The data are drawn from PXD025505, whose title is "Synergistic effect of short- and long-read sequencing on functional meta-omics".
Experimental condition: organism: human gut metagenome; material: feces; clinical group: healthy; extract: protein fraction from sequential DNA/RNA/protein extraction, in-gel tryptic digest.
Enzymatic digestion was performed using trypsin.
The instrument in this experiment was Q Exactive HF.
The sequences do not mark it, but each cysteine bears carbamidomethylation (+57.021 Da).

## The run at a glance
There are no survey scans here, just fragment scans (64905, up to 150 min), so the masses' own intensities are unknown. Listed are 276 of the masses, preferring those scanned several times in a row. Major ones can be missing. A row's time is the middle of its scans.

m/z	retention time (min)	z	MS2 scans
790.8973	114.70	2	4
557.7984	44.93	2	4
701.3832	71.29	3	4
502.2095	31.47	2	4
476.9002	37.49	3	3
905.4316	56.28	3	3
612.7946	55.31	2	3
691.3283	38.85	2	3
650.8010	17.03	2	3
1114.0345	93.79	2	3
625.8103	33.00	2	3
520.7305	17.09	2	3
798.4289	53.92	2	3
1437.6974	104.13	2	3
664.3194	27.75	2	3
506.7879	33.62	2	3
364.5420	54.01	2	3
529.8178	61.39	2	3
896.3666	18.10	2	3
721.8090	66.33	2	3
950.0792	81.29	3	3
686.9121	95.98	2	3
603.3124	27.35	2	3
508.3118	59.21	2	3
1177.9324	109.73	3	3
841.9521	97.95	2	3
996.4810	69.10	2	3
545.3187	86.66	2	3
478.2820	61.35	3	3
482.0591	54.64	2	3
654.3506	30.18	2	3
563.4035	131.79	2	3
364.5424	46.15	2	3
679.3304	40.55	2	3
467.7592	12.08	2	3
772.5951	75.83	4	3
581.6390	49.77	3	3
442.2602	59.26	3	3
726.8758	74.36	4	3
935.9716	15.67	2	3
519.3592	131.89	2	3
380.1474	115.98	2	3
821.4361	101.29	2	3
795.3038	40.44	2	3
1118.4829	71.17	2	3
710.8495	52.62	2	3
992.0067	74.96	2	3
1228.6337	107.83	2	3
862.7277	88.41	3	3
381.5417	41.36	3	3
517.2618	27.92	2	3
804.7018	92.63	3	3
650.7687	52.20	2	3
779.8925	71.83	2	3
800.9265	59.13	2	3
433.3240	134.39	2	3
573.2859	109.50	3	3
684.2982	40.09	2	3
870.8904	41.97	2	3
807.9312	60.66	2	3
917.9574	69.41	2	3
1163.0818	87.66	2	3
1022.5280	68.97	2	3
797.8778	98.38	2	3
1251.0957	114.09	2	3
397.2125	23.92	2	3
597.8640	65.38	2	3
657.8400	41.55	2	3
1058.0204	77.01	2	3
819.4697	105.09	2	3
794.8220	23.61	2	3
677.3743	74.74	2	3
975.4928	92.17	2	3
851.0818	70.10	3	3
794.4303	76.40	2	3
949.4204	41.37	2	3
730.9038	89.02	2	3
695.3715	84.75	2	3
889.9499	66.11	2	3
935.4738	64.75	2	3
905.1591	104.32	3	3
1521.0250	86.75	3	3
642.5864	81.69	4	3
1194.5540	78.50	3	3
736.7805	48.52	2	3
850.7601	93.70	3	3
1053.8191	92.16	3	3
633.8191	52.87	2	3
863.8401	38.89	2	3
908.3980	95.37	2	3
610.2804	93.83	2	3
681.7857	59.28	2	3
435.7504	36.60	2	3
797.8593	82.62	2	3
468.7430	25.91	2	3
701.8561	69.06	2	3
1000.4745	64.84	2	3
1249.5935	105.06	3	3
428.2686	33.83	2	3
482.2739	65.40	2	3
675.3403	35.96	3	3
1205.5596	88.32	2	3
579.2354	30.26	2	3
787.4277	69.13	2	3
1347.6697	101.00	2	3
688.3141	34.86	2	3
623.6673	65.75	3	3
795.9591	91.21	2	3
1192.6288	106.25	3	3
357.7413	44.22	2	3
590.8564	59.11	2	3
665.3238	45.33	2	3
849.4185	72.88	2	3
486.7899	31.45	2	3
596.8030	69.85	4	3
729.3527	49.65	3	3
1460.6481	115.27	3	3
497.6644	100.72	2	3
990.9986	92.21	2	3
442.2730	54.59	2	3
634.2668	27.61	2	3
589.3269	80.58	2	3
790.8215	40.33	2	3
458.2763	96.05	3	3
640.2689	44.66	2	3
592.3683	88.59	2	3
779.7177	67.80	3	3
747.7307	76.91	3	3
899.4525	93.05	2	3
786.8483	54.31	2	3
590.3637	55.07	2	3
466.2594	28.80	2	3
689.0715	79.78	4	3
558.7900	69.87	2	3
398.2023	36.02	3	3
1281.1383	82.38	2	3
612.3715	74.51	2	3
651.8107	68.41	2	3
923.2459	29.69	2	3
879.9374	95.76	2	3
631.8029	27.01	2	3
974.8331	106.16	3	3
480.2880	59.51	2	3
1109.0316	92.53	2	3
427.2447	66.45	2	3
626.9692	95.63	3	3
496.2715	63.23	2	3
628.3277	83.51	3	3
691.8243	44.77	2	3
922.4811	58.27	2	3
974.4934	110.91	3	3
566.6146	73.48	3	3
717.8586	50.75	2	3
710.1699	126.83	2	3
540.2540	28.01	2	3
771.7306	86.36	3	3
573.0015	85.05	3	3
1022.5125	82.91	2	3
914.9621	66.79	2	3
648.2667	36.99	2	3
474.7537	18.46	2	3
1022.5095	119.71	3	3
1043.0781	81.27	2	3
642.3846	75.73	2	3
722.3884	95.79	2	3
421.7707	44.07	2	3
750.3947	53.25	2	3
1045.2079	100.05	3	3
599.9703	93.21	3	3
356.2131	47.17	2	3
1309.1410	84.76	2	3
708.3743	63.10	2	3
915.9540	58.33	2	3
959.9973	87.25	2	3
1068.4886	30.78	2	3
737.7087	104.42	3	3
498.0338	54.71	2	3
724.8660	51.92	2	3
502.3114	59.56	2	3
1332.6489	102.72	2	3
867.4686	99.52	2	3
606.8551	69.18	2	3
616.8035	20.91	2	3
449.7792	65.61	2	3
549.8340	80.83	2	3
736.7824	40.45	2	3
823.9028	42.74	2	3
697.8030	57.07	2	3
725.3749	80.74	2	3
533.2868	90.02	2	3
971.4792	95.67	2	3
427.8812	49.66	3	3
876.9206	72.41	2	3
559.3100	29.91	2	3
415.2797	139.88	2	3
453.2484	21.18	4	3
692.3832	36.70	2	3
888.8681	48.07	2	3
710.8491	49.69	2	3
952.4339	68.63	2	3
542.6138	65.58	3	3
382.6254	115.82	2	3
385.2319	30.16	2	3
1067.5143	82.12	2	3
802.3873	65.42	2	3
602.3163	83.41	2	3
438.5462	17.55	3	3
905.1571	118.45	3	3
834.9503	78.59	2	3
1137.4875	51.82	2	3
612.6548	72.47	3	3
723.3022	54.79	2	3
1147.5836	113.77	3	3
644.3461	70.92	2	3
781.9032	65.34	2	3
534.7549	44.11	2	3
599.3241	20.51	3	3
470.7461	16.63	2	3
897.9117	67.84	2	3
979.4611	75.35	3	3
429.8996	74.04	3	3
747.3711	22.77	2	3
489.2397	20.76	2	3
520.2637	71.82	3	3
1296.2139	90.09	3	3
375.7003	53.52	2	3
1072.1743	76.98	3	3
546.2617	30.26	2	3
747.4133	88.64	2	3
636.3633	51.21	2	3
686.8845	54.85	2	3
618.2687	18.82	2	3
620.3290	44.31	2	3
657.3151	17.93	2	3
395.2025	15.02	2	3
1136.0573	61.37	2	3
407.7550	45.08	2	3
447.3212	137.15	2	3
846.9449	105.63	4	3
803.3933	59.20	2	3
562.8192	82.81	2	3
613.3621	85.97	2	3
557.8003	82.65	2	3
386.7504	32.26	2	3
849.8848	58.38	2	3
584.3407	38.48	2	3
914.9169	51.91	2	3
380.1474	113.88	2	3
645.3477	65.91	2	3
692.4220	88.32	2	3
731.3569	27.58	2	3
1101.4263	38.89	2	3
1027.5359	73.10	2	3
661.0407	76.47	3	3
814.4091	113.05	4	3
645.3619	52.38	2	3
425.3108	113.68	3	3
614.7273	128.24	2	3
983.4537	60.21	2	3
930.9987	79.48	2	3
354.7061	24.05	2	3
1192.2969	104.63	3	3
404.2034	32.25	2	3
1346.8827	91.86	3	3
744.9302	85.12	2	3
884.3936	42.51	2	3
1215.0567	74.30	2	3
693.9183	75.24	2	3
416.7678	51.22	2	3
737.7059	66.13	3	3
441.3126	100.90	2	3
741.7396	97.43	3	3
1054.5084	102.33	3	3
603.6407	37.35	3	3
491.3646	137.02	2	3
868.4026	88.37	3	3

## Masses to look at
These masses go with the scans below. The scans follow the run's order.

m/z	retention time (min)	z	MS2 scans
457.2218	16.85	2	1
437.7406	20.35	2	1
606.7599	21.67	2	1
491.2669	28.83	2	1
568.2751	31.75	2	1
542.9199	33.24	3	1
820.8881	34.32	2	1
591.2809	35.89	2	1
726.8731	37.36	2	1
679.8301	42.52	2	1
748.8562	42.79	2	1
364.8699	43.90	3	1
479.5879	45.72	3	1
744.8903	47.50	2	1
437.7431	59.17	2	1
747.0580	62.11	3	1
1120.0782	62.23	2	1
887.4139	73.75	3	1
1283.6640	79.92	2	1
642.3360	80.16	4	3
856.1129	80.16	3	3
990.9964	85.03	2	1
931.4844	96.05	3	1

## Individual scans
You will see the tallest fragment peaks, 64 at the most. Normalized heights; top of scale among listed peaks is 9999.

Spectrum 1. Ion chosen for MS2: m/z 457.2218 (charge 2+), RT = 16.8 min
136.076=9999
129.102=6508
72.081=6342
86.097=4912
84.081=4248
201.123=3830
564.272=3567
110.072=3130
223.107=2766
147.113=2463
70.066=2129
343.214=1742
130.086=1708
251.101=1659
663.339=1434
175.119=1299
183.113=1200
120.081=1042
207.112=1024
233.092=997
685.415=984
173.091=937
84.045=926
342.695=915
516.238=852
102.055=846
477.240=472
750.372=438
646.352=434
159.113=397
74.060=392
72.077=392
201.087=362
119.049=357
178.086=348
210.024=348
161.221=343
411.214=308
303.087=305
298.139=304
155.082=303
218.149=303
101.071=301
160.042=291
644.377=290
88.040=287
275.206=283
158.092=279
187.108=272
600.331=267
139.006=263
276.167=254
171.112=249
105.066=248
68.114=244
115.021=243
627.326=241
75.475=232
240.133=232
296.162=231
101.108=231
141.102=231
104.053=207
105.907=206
Peaks accounted for:
m/z 136.076: immonium Y
m/z 72.081: immonium V
m/z 564.272: y_5
m/z 223.107: a_2
m/z 251.101: b_2
m/z 663.339: y_6
m/z 175.119: y_1
m/z 233.092: b_2-H2O
m/z 477.240: y_4
m/z 750.372: y_7
m/z 74.060: immonium T
m/z 158.092: y_1-NH3
Best match: YSVSTSNR, probable

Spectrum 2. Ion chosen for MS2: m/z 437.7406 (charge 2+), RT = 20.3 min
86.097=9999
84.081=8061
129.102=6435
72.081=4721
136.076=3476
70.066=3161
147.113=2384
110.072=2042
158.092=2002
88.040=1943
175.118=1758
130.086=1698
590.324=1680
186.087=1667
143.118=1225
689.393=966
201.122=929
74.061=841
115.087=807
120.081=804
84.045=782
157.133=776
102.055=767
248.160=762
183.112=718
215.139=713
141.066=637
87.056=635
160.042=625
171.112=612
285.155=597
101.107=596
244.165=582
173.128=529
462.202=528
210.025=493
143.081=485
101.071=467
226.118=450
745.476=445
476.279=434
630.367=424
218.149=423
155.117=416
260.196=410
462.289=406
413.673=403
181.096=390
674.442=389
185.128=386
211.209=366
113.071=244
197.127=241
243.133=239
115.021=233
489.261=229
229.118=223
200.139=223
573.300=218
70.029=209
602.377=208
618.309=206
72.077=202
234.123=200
Peaks accounted for:
m/z 86.097: immonium L/I
m/z 72.081: immonium V
m/z 158.092: a_2
m/z 175.118: y_1
m/z 590.324: y_5
m/z 186.087: b_2
m/z 689.393: y_6
m/z 74.061: immonium T
m/z 87.056: a_1
m/z 285.155: b_3
m/z 476.279: y_4
m/z 573.300: y_5-NH3
Best match: NAVNSLTR, probable

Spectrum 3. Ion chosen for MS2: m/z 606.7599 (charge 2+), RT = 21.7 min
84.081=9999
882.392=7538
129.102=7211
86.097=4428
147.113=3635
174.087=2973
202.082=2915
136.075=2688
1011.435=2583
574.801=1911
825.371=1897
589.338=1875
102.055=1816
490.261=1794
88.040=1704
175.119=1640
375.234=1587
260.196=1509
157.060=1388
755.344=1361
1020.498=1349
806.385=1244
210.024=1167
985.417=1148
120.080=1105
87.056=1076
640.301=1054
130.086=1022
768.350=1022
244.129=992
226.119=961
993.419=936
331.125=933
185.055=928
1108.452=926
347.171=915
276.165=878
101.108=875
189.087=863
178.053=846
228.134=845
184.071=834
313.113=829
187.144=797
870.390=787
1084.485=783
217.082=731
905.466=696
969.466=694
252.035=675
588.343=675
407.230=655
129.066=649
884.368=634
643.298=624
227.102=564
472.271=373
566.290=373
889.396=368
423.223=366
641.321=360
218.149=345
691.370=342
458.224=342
Peaks accounted for:
m/z 882.392: y_8
m/z 174.087: a_2
m/z 202.082: b_2
m/z 136.075: immonium Y
m/z 1011.435: y_9
m/z 825.371: y_7
m/z 102.055: immonium E
m/z 490.261: y_4
m/z 88.040: immonium D
m/z 175.119: y_1
m/z 375.234: y_3
m/z 87.056: a_1
m/z 768.350: y_6
m/z 993.419: y_9-H2O
m/z 331.125: b_3
m/z 185.055: b_2-NH3
m/z 276.165: y_2
m/z 184.071: b_2-H2O
m/z 313.113: b_3-H2O
Best match: NSEGGYDDVTR, confident

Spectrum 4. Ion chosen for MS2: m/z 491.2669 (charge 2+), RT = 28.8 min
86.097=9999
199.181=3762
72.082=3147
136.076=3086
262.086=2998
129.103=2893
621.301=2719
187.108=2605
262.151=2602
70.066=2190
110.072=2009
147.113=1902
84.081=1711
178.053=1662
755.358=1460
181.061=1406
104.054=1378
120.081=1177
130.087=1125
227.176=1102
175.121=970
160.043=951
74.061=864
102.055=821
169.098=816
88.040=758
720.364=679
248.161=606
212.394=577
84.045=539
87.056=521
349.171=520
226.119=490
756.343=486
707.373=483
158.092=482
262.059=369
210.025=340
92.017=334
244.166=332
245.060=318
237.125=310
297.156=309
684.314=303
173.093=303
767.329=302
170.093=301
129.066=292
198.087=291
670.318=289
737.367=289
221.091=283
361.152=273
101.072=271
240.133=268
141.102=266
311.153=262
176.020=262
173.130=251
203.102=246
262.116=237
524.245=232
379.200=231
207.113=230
Peaks accounted for:
m/z 86.097: immonium L/I
m/z 199.181: a_2
m/z 136.076: immonium Y
m/z 129.103: y_1-H2O
m/z 147.113: y_1
m/z 84.081: immonium K-NH3
m/z 755.358: y_7
m/z 130.087: y_1-NH3
m/z 227.176: b_2
m/z 74.061: immonium T
m/z 88.040: immonium D
m/z 349.171: y_3
m/z 684.314: y_6
Best match: LIATAYSDK, probable

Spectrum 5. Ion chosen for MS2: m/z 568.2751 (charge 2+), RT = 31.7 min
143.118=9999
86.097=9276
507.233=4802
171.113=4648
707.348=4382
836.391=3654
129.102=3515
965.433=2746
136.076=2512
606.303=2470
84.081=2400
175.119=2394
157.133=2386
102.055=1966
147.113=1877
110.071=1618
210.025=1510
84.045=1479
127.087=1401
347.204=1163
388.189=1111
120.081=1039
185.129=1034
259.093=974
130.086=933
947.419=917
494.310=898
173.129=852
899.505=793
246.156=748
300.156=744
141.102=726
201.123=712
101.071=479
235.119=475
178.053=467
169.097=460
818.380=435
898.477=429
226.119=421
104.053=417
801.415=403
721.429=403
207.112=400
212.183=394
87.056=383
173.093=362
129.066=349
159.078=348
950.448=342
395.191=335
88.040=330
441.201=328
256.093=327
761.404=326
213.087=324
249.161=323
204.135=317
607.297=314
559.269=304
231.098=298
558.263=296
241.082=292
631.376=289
Peaks accounted for: none
Best match: unknown

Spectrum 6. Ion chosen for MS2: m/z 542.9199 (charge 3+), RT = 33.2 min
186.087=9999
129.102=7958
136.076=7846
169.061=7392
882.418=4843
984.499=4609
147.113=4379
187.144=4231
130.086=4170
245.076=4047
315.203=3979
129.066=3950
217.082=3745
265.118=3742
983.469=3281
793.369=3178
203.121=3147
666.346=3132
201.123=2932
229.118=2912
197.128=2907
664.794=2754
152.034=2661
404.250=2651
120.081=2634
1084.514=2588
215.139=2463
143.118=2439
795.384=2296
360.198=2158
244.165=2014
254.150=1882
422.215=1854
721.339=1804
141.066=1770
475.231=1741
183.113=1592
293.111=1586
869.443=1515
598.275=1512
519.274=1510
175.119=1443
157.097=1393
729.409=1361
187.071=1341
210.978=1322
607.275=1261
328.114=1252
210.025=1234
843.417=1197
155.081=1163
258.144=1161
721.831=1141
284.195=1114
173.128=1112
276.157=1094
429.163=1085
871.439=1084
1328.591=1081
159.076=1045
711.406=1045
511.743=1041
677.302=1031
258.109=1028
Peaks accounted for:
m/z 186.087: b_2
m/z 129.102: y_1-H2O
m/z 169.061: b_2-NH3
m/z 882.418: y_7
m/z 147.113: y_1
m/z 130.086: y_1-NH3
m/z 983.469: y_8
m/z 666.346: y_5
m/z 664.794: y_11^2
m/z 404.250: y_3
m/z 120.081: immonium F
m/z 1084.514: y_9
m/z 795.384: y_6
m/z 721.339: y_12^2
m/z 598.275: y_10-H2O^2
m/z 519.274: y_4
m/z 607.275: y_10^2
m/z 258.144: y_2-H2O
m/z 276.157: y_2
m/z 1328.591: y_11
Best match: GQIDETTSEFDKEK, likely / GQLDETTSEFDKEK, unlikely
The sequence fits with Ile and with Leu.

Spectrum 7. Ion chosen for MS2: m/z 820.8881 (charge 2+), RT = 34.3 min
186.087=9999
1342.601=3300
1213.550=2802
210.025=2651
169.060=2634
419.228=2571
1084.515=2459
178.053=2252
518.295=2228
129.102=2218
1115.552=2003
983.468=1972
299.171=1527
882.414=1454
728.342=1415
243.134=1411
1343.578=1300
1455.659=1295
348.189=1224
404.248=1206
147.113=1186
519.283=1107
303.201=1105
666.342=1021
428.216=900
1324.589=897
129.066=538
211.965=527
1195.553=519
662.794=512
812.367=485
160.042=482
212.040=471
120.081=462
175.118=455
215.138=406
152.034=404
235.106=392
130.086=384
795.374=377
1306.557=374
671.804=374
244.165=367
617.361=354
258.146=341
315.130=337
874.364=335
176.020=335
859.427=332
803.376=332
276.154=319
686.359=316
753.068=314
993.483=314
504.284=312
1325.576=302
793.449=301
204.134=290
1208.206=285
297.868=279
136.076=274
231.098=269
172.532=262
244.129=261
Peaks accounted for: none
Best match: no peptide assigned

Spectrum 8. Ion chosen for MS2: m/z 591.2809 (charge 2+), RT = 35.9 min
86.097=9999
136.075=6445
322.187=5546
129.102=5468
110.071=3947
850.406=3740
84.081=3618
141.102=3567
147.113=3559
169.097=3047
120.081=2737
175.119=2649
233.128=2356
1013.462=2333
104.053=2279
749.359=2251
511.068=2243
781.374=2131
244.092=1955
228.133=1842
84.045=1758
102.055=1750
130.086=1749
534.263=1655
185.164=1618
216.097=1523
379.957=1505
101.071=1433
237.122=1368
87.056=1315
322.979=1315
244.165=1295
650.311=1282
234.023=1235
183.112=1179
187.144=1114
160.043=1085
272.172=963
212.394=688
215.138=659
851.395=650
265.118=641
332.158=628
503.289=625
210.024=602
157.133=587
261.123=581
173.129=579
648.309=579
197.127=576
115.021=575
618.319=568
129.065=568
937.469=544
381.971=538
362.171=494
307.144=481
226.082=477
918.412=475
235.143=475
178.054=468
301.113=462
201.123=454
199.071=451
Peaks accounted for:
m/z 136.075: immonium Y
m/z 322.187: y_2
m/z 850.406: y_7
m/z 141.102: a_2
m/z 169.097: b_2
m/z 120.081: immonium F
m/z 175.119: y_1
m/z 1013.462: y_8
m/z 749.359: y_6
m/z 87.056: immonium N
m/z 332.158: b_3
m/z 362.171: internal PYT
Best match: APYTTNPDFR, confident

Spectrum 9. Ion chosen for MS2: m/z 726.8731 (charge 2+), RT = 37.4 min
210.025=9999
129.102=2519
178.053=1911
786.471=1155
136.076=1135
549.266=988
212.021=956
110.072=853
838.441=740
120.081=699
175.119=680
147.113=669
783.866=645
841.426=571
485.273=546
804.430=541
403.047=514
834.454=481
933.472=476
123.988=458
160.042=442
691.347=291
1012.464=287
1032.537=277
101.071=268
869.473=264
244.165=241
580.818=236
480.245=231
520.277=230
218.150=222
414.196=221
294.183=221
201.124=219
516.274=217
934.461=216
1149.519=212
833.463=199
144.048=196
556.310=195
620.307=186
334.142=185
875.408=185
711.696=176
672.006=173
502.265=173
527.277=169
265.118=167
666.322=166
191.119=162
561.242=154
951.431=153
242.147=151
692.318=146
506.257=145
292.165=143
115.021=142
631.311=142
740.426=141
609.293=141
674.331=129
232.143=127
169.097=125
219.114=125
Peaks accounted for:
m/z 129.102: y_1-H2O
m/z 136.076: immonium Y
m/z 549.266: y_5
m/z 147.113: y_1
m/z 485.273: y_5-CH4SO
m/z 804.430: y_8
m/z 933.472: y_9
m/z 691.347: y_7
m/z 1032.537: y_10
m/z 869.473: y_9-CH4SO
m/z 580.818: y_11^2
m/z 520.277: b_4
m/z 556.310: y_6-CH4SO
m/z 620.307: y_6
m/z 502.265: b_4-H2O
m/z 265.118: a_2
m/z 631.311: b_5-H2O
m/z 740.426: y_8-CH4SO
Best match: EYKVELAAPGM(ox)TK, confident

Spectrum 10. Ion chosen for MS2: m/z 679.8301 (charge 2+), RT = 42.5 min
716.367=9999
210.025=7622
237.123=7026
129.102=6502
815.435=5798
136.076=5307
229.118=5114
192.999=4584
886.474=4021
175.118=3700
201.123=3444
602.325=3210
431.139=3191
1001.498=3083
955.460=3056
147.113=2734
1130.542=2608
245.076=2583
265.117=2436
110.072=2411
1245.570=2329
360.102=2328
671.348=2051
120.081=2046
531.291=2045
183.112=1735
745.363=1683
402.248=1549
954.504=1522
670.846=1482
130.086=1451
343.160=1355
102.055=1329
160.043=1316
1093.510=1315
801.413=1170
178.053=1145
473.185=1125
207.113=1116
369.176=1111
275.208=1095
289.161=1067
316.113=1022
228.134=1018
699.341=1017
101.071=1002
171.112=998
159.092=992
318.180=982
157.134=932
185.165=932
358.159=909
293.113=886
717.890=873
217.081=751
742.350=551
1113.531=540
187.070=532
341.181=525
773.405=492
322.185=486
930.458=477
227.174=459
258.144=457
Peaks accounted for:
m/z 716.367: y_6
m/z 815.435: y_7
m/z 229.118: b_2
m/z 886.474: y_8
m/z 175.118: y_1
m/z 201.123: a_2
m/z 602.325: y_5
m/z 431.139: internal DEDA
m/z 1001.498: y_9
m/z 1130.542: y_10
m/z 1245.570: y_11
m/z 360.102: internal DED
m/z 531.291: y_4
m/z 402.248: y_3
m/z 102.055: immonium E
m/z 473.185: b_4
m/z 289.161: y_2
m/z 316.113: internal EDA
m/z 699.341: y_6-NH3
m/z 358.159: b_3
Best match: IDEDAVNAEINR, confident

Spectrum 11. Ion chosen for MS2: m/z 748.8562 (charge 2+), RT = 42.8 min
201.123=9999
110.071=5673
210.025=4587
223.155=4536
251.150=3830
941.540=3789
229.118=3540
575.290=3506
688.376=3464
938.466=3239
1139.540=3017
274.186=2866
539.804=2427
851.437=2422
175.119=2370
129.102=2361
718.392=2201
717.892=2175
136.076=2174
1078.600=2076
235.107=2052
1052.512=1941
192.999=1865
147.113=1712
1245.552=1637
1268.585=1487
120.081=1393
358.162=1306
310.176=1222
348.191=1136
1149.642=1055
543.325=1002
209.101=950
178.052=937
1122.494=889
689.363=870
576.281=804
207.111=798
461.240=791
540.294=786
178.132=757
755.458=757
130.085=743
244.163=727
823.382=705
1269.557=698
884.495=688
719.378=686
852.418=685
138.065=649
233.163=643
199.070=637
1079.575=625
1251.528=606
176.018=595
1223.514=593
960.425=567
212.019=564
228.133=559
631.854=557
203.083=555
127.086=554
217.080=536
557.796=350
Peaks accounted for:
m/z 110.071: immonium H
m/z 223.155: a_2
m/z 251.150: b_2
m/z 129.102: y_1-H2O
m/z 136.076: immonium Y
m/z 147.113: y_1
m/z 1245.552: y_10
m/z 120.081: immonium F
m/z 310.176: y_2
m/z 348.191: internal SFI
m/z 130.085: y_1-NH3
Best match: HLSSFINEEEYK selected as M+1, possible

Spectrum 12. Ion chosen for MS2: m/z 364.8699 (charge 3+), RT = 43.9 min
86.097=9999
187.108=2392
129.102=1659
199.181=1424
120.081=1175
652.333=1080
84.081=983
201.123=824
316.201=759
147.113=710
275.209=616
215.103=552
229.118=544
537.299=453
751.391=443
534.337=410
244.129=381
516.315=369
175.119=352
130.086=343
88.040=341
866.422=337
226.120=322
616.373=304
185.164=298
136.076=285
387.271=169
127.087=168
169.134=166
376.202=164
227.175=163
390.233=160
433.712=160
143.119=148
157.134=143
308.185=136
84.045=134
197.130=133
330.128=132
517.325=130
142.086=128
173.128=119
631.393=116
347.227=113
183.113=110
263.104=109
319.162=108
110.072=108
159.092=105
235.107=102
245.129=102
Peaks accounted for:
m/z 86.097: immonium L/I
m/z 187.108: y_3-NH3^2
m/z 129.102: y_1-H2O
m/z 199.181: a_2
m/z 120.081: immonium F
m/z 652.333: y_5
m/z 84.081: immonium K-NH3
m/z 201.123: internal LD-CO
m/z 147.113: y_1
m/z 275.209: y_2
m/z 215.103: internal DV
m/z 229.118: internal LD
m/z 537.299: y_4
m/z 751.391: y_6
m/z 244.129: internal DK
m/z 130.086: y_1-NH3
m/z 88.040: immonium D
m/z 866.422: y_7
m/z 376.202: y_6^2
m/z 227.175: b_2
m/z 390.233: y_3
m/z 433.712: y_7^2
m/z 330.128: internal DVD
m/z 263.104: internal DF
m/z 235.107: internal DF-CO
Best match: LLDVDFDKK, confident

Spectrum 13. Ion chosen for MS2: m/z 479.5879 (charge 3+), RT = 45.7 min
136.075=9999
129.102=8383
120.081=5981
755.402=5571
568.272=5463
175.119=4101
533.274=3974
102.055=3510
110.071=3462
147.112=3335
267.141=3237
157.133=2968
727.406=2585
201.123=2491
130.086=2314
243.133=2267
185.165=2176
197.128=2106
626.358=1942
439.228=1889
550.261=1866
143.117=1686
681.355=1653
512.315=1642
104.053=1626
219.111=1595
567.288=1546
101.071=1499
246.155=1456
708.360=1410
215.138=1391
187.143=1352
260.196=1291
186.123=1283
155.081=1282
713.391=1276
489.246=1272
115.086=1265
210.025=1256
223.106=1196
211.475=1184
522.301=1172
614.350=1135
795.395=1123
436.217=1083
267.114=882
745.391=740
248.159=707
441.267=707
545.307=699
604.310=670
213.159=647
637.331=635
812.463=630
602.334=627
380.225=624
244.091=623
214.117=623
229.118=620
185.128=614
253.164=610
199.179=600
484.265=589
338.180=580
Compared with scan 9, this peptide measures about 15.99 Da lighter. The peaks in common include scan 9's y_1. Moved by the same mass: that scan's y_5 to 533.274, y_6 to 604.310.
Peaks accounted for:
m/z 136.075: immonium Y
m/z 129.102: y_1-H2O
m/z 533.274: y_5
m/z 102.055: a_1
m/z 147.112: y_1
m/z 267.141: y_5^2
m/z 130.086: y_1-NH3
m/z 104.053: immonium M
m/z 436.217: y_4
m/z 248.159: y_2
m/z 604.310: y_6
m/z 338.180: y_7^2
Best match: EYKVELAAPGMTK, confident

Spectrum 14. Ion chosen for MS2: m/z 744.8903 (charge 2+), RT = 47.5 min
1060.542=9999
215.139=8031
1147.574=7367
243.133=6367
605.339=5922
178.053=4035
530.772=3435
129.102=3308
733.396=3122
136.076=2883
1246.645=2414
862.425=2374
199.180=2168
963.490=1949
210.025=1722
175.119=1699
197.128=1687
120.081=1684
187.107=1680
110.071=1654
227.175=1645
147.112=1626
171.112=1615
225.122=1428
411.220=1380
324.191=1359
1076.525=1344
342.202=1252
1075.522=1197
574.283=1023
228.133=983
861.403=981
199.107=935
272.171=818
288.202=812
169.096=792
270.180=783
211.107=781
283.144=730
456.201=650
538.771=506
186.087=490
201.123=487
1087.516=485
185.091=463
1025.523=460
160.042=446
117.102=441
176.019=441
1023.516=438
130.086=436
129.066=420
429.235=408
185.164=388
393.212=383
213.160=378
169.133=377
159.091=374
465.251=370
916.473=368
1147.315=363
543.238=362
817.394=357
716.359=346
Peaks accounted for:
m/z 1060.542: y_9
m/z 215.139: a_2
m/z 1147.574: y_10
m/z 243.133: b_2
m/z 605.339: y_5
m/z 530.772: y_9^2
m/z 733.396: y_6
m/z 136.076: immonium Y
m/z 1246.645: y_11
m/z 963.490: y_8
m/z 175.119: y_1
m/z 187.107: internal VS
m/z 171.112: internal PT-CO
m/z 225.122: b_2-H2O
m/z 411.220: b_4-H2O
m/z 324.191: b_3-H2O
m/z 342.202: b_3
m/z 574.283: y_10^2
m/z 199.107: internal PT
m/z 288.202: y_2
m/z 169.096: internal VS-H2O
m/z 185.091: internal SP
m/z 429.235: b_4
m/z 185.164: internal IV-CO
m/z 213.160: internal IV
Best match: EIVSPTEQPGYIR, confident

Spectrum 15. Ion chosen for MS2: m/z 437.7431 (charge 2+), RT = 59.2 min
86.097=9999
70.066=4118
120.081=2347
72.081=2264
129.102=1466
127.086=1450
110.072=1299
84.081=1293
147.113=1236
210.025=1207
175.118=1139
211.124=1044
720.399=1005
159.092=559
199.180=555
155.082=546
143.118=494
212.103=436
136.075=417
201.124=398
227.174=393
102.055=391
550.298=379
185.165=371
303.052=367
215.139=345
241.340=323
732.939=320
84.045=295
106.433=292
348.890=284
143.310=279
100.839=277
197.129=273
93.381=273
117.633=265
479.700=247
Peaks accounted for:
m/z 86.097: immonium L/I
m/z 70.066: immonium P
m/z 120.081: immonium F
m/z 127.086: a_2
m/z 175.118: y_1
m/z 720.399: y_6
m/z 155.082: b_2
m/z 212.103: b_3
m/z 550.298: y_4
Best match: GPGIDLFR, probable

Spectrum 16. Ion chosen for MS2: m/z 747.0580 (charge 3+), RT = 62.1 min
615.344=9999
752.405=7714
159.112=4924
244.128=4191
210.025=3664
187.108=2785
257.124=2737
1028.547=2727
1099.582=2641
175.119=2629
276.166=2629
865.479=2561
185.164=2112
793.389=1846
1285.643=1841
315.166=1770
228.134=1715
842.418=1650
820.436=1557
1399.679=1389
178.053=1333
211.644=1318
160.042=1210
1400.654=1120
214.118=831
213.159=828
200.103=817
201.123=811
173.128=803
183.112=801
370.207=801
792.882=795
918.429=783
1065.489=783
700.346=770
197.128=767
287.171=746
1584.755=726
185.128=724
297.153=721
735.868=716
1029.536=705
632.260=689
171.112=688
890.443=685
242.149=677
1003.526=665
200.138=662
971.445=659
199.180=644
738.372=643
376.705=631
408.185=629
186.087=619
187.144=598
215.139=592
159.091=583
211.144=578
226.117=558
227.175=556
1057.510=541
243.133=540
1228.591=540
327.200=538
Peaks accounted for:
m/z 615.344: y_5
m/z 752.405: y_6
m/z 159.112: a_2
m/z 244.128: b_3
m/z 187.108: b_2
m/z 257.124: internal GAQ
m/z 1028.547: y_8
m/z 1099.582: y_9
m/z 175.119: y_1
m/z 276.166: y_2
m/z 865.479: y_7
m/z 185.164: internal LV-CO
m/z 1285.643: y_11
m/z 315.166: b_4
m/z 228.134: internal VGA
m/z 842.418: y_15^2
m/z 1399.679: y_12
m/z 214.118: internal VN
m/z 213.159: internal LV
m/z 200.103: internal AQ
m/z 370.207: internal GAQL
m/z 792.882: y_14^2
m/z 700.346: y_12^2
m/z 287.171: a_4
m/z 1584.755: y_14
m/z 297.153: b_4-H2O
m/z 735.868: y_13^2
m/z 890.443: y_16-NH3^2
m/z 242.149: internal QL
m/z 376.705: y_6^2
m/z 186.087: internal NA
m/z 215.139: internal LE-CO
m/z 211.144: internal PL
m/z 226.117: b_3-H2O
m/z 243.133: internal LE
m/z 327.200: internal LVN
Best match: SVGAQLVNANGEAYIHPLETR, probable

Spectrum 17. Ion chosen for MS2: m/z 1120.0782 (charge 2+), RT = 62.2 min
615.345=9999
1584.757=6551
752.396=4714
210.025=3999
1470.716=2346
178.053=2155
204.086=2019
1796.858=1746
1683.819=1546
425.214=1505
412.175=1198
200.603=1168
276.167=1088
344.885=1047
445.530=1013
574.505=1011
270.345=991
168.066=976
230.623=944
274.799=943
Same neutral mass as scan 16, in a different charge state and at about the same time. Shared peaks include scan 16's y_2, y_5, y_6 and y_14.
Peaks accounted for:
m/z 615.345: y_5
m/z 1584.757: y_14
m/z 752.396: y_6
m/z 1470.716: y_13
m/z 1683.819: y_15
m/z 425.214: b_5-H2O
m/z 276.167: y_2
Best match: SVGAQLVNANGEAYIHPLETR, probable

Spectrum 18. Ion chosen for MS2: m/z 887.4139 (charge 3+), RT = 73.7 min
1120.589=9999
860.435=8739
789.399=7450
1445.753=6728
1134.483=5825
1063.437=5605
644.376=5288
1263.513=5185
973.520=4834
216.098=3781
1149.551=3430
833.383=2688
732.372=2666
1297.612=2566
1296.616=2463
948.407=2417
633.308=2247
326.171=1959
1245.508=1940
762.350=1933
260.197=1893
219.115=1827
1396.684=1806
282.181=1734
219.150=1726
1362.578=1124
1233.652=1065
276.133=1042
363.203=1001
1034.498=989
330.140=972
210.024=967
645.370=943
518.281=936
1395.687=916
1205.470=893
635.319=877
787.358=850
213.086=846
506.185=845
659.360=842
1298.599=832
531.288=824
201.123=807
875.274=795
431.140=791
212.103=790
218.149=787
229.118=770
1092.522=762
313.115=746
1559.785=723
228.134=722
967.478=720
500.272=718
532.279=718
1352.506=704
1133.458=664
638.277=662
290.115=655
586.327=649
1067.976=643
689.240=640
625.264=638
Peaks accounted for:
m/z 1134.483: y_10
m/z 1063.437: y_9
m/z 644.376: b_6
m/z 1263.513: y_11
m/z 1149.551: b_10
m/z 833.383: y_7
m/z 1297.612: b_11 iso1
m/z 1296.616: b_11
m/z 948.407: y_8
m/z 633.308: y_5
m/z 1245.508: y_11-H2O
m/z 762.350: y_6
m/z 260.197: y_2
m/z 1396.684: b_12 iso1
m/z 282.181: internal PAI
m/z 1362.578: y_12
m/z 276.133: internal FQ
m/z 363.203: b_3
m/z 518.281: y_4
m/z 1395.687: b_12
m/z 506.185: internal FQDD
m/z 531.288: b_5
m/z 201.123: internal VE-CO
m/z 431.140: internal EADD
m/z 229.118: internal VE
m/z 500.272: y_4-H2O
Best match: KYAPAIFQDDFVEADDAEDEEIK selected as M+2, confident

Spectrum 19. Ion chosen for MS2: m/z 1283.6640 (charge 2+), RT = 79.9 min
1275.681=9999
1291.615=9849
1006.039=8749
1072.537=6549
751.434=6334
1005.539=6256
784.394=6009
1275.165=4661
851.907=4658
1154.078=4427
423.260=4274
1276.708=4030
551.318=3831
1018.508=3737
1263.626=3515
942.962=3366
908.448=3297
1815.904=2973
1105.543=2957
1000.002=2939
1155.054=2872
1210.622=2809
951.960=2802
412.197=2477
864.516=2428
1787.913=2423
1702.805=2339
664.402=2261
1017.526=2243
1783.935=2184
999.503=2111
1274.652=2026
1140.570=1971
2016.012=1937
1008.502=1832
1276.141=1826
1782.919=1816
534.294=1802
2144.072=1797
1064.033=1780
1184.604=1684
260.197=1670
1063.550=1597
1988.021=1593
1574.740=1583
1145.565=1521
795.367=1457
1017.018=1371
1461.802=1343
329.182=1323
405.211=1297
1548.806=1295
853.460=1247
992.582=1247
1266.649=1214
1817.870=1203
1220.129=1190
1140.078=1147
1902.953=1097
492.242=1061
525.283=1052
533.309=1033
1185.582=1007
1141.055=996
Peaks accounted for:
m/z 1291.615: b_12
m/z 1006.039: y_16^2 iso1
m/z 1072.537: b_19^2
m/z 751.434: y_6
m/z 1005.539: y_16^2
m/z 784.394: b_8
m/z 1275.165: parent-NH3^2
m/z 851.907: b_15^2
m/z 1154.078: b_20^2
m/z 423.260: y_3
m/z 551.318: y_4
m/z 1018.508: b_10
m/z 1263.626: a_12
m/z 942.962: b_17-H2O^2
m/z 908.448: b_16^2
m/z 1815.904: b_16
m/z 1105.543: b_11
m/z 1000.002: b_18-NH3^2
m/z 1210.622: b_21^2
m/z 951.960: b_17^2
m/z 412.197: internal PWQ
m/z 864.516: y_7
m/z 1702.805: b_15
m/z 664.402: y_5
m/z 1783.935: y_14 iso1
m/z 999.503: b_18-H2O^2
m/z 1274.652: parent-H2O^2
m/z 2016.012: b_18
m/z 1008.502: b_18^2
m/z 1782.919: y_14
m/z 534.294: y_4-NH3
m/z 2144.072: b_19
m/z 1064.033: b_19-NH3^2
m/z 1184.604: y_20^2
m/z 260.197: y_2
m/z 1063.550: b_19-H2O^2
m/z 1988.021: a_18
m/z 1574.740: b_14
m/z 1145.565: b_20-NH3^2
m/z 1461.802: y_11
m/z 329.182: internal QIS
m/z 405.211: internal LQY
m/z 1548.806: y_12
m/z 992.582: y_8
m/z 1902.953: b_17
m/z 492.242: internal SLQY
m/z 525.283: internal PWQI
m/z 533.309: y_4-H2O
Best match: VVGGEDARPHSWPWQISLQYLK, confident

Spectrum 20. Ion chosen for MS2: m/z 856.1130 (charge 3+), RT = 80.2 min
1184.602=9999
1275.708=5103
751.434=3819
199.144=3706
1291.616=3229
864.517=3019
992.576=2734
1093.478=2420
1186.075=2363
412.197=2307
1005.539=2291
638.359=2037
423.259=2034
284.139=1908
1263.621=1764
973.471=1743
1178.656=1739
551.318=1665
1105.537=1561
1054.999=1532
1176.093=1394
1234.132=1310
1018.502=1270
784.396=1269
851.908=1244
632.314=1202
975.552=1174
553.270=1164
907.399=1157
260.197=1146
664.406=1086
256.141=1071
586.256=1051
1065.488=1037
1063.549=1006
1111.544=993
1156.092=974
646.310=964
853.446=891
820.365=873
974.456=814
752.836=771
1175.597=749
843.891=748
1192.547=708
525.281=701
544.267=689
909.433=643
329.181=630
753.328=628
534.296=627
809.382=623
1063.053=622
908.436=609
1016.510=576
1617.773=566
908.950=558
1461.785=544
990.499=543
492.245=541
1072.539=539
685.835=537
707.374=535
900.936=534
The same neutral mass as scan 19, at another charge and at about the same time. Recurring here: that scan's y_4, y_5, y_6, y_7, y_8, y_11, y_16^2 and y_20^2.
Peaks accounted for:
m/z 1184.602: y_20^2
m/z 1275.708: y_10
m/z 751.434: y_6
m/z 199.144: b_2
m/z 1291.616: b_12
m/z 864.517: y_7
m/z 992.576: y_8
m/z 412.197: internal PWQ
m/z 1005.539: y_16^2
m/z 638.359: y_10^2
m/z 423.259: y_3
m/z 284.139: internal WP
m/z 1263.621: a_12
m/z 1178.656: y_9
m/z 551.318: y_4
m/z 1105.537: b_11
m/z 1176.093: y_20-NH3^2
m/z 1234.132: y_21^2
m/z 1018.502: b_10
m/z 784.396: b_8
m/z 851.908: b_15^2
m/z 975.552: y_8-NH3
m/z 553.270: b_11^2
m/z 260.197: y_2
m/z 664.406: y_5
m/z 1063.549: y_17^2 iso1
m/z 1156.092: y_19^2
m/z 646.310: b_12^2
m/z 1175.597: y_20-H2O^2
m/z 525.281: internal PWQI
m/z 544.267: b_11-H2O^2
m/z 329.181: internal QIS
m/z 534.296: y_4-NH3
m/z 1063.053: y_17^2
m/z 1461.785: y_11
m/z 492.245: internal SLQY
m/z 1072.539: b_19^2
m/z 685.835: b_13-H2O^2
Best match: VVGGEDARPHSWPWQISLQYLK, confident

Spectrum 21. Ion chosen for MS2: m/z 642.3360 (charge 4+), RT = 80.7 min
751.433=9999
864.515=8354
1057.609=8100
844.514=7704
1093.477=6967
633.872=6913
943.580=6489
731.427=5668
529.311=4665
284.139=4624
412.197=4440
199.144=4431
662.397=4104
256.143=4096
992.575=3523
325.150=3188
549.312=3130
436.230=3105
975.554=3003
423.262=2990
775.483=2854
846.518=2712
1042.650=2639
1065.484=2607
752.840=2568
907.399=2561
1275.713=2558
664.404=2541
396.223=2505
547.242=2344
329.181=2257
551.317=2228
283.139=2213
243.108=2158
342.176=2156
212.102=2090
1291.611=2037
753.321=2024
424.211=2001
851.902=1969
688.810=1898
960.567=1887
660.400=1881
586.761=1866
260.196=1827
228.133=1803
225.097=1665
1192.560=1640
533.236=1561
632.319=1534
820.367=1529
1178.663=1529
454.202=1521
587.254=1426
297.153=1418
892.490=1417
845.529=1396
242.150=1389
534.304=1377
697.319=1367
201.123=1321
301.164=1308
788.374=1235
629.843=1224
Same neutral mass as scan 19, at another charge. Recurring here: scan 19's b_15^2, y_2, y_3, y_4, y_5, y_6, y_7 and y_8.
Peaks accounted for:
m/z 751.433: y_6
m/z 864.515: y_7
m/z 412.197: internal PWQ
m/z 199.144: b_2
m/z 992.575: y_8
m/z 975.554: y_8-NH3
m/z 423.262: y_3
m/z 846.518: y_7-H2O
m/z 1275.713: y_10
m/z 664.404: y_5
m/z 329.181: internal QIS
m/z 551.317: y_4
m/z 1291.611: b_12
m/z 424.211: b_5-H2O
m/z 851.902: b_15^2
m/z 260.196: y_2
m/z 1178.663: y_9
m/z 629.843: y_10-NH3^2
Best match: VVGGEDARPHSWPWQISLQYLK, probable

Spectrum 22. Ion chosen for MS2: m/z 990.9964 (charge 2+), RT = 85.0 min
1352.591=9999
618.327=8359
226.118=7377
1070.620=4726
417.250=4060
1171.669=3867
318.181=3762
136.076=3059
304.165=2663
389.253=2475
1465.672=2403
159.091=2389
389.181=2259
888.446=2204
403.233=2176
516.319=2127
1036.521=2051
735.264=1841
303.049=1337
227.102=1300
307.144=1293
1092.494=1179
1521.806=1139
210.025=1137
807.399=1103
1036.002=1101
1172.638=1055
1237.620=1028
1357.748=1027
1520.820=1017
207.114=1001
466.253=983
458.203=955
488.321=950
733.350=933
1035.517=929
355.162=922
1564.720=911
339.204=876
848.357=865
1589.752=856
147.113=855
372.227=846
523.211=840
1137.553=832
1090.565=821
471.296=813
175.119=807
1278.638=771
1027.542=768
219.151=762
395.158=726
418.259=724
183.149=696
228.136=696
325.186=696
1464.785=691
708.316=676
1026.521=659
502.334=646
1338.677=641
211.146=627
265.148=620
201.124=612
Peaks accounted for:
m/z 1352.591: y_11
m/z 618.327: y_5
m/z 417.250: b_4
m/z 318.181: b_3
m/z 136.076: immonium Y
m/z 304.165: internal GFV
m/z 389.253: a_4
m/z 1465.672: y_12
m/z 403.233: internal GFVV
m/z 516.319: b_5
m/z 307.144: y_2
m/z 1092.494: y_9
m/z 488.321: a_5
m/z 733.350: y_6
m/z 1564.720: y_13
m/z 147.113: y_1
Best match: LGFVVLPYCQADPTLCK, confident

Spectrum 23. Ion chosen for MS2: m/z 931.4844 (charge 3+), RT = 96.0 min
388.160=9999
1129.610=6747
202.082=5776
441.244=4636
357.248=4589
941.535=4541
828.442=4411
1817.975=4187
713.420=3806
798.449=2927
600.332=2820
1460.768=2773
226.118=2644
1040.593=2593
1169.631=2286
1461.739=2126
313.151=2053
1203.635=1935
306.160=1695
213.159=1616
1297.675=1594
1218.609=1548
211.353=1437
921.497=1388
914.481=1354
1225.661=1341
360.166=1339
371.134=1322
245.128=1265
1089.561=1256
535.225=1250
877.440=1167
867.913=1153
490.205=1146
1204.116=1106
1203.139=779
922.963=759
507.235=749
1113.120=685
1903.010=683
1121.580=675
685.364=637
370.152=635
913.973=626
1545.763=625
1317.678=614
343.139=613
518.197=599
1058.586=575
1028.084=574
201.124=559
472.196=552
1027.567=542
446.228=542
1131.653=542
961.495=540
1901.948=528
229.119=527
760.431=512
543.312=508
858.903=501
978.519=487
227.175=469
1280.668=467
Peaks accounted for:
m/z 388.160: b_3
m/z 1129.610: y_21^2
m/z 202.082: b_2
m/z 441.244: internal PAGSK
m/z 357.248: y_3
m/z 941.535: y_9
m/z 828.442: y_8
m/z 1817.975: y_16
m/z 713.420: y_7
m/z 600.332: y_6
m/z 1460.768: y_13
m/z 226.118: internal PAG
m/z 1040.593: y_10
m/z 1169.631: y_11
m/z 313.151: internal PAGS
m/z 1203.635: y_22^2 iso1
m/z 213.159: internal VI
m/z 1297.675: y_12
m/z 1218.609: b_22^2
m/z 360.166: a_3
m/z 371.134: b_3-NH3
m/z 245.128: internal FP
m/z 535.225: b_4
m/z 867.913: b_15-H2O^2
m/z 1203.139: y_22^2
m/z 507.235: a_4
m/z 370.152: b_3-H2O
m/z 518.197: b_4-NH3
m/z 201.124: internal EV-CO
m/z 229.119: internal EV
m/z 543.312: y_5
m/z 1280.668: y_12-NH3
Best match: SNWFPAGSKPFIYQEVIDLGGEPIK, confident

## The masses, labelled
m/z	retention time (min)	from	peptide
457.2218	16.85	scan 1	YSVSTSNR
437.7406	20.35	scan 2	NAVNSLTR
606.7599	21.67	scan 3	NSEGGYDDVTR
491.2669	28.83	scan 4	LIATAYSDK
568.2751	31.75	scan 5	unassigned
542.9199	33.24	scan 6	GQIDETTSEFDKEK (I or L uncertain)
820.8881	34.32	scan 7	unassigned
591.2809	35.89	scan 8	APYTTNPDFR
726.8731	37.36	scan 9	EYKVELAAPGM(ox)TK
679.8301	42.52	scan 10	IDEDAVNAEINR
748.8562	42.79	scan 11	HLSSFINEEEYK selected as M+1 (only a guess)
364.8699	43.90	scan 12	LLDVDFDKK
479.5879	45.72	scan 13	EYKVELAAPGMTK
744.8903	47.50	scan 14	EIVSPTEQPGYIR
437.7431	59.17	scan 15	GPGIDLFR
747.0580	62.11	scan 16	SVGAQLVNANGEAYIHPLETR
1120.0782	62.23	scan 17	SVGAQLVNANGEAYIHPLETR
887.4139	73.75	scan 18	KYAPAIFQDDFVEADDAEDEEIK selected as M+2
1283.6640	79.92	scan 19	VVGGEDARPHSWPWQISLQYLK
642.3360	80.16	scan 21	VVGGEDARPHSWPWQISLQYLK
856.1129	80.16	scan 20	VVGGEDARPHSWPWQISLQYLK
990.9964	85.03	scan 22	LGFVVLPYCQADPTLCK
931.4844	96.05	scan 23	SNWFPAGSKPFIYQEVIDLGGEPIK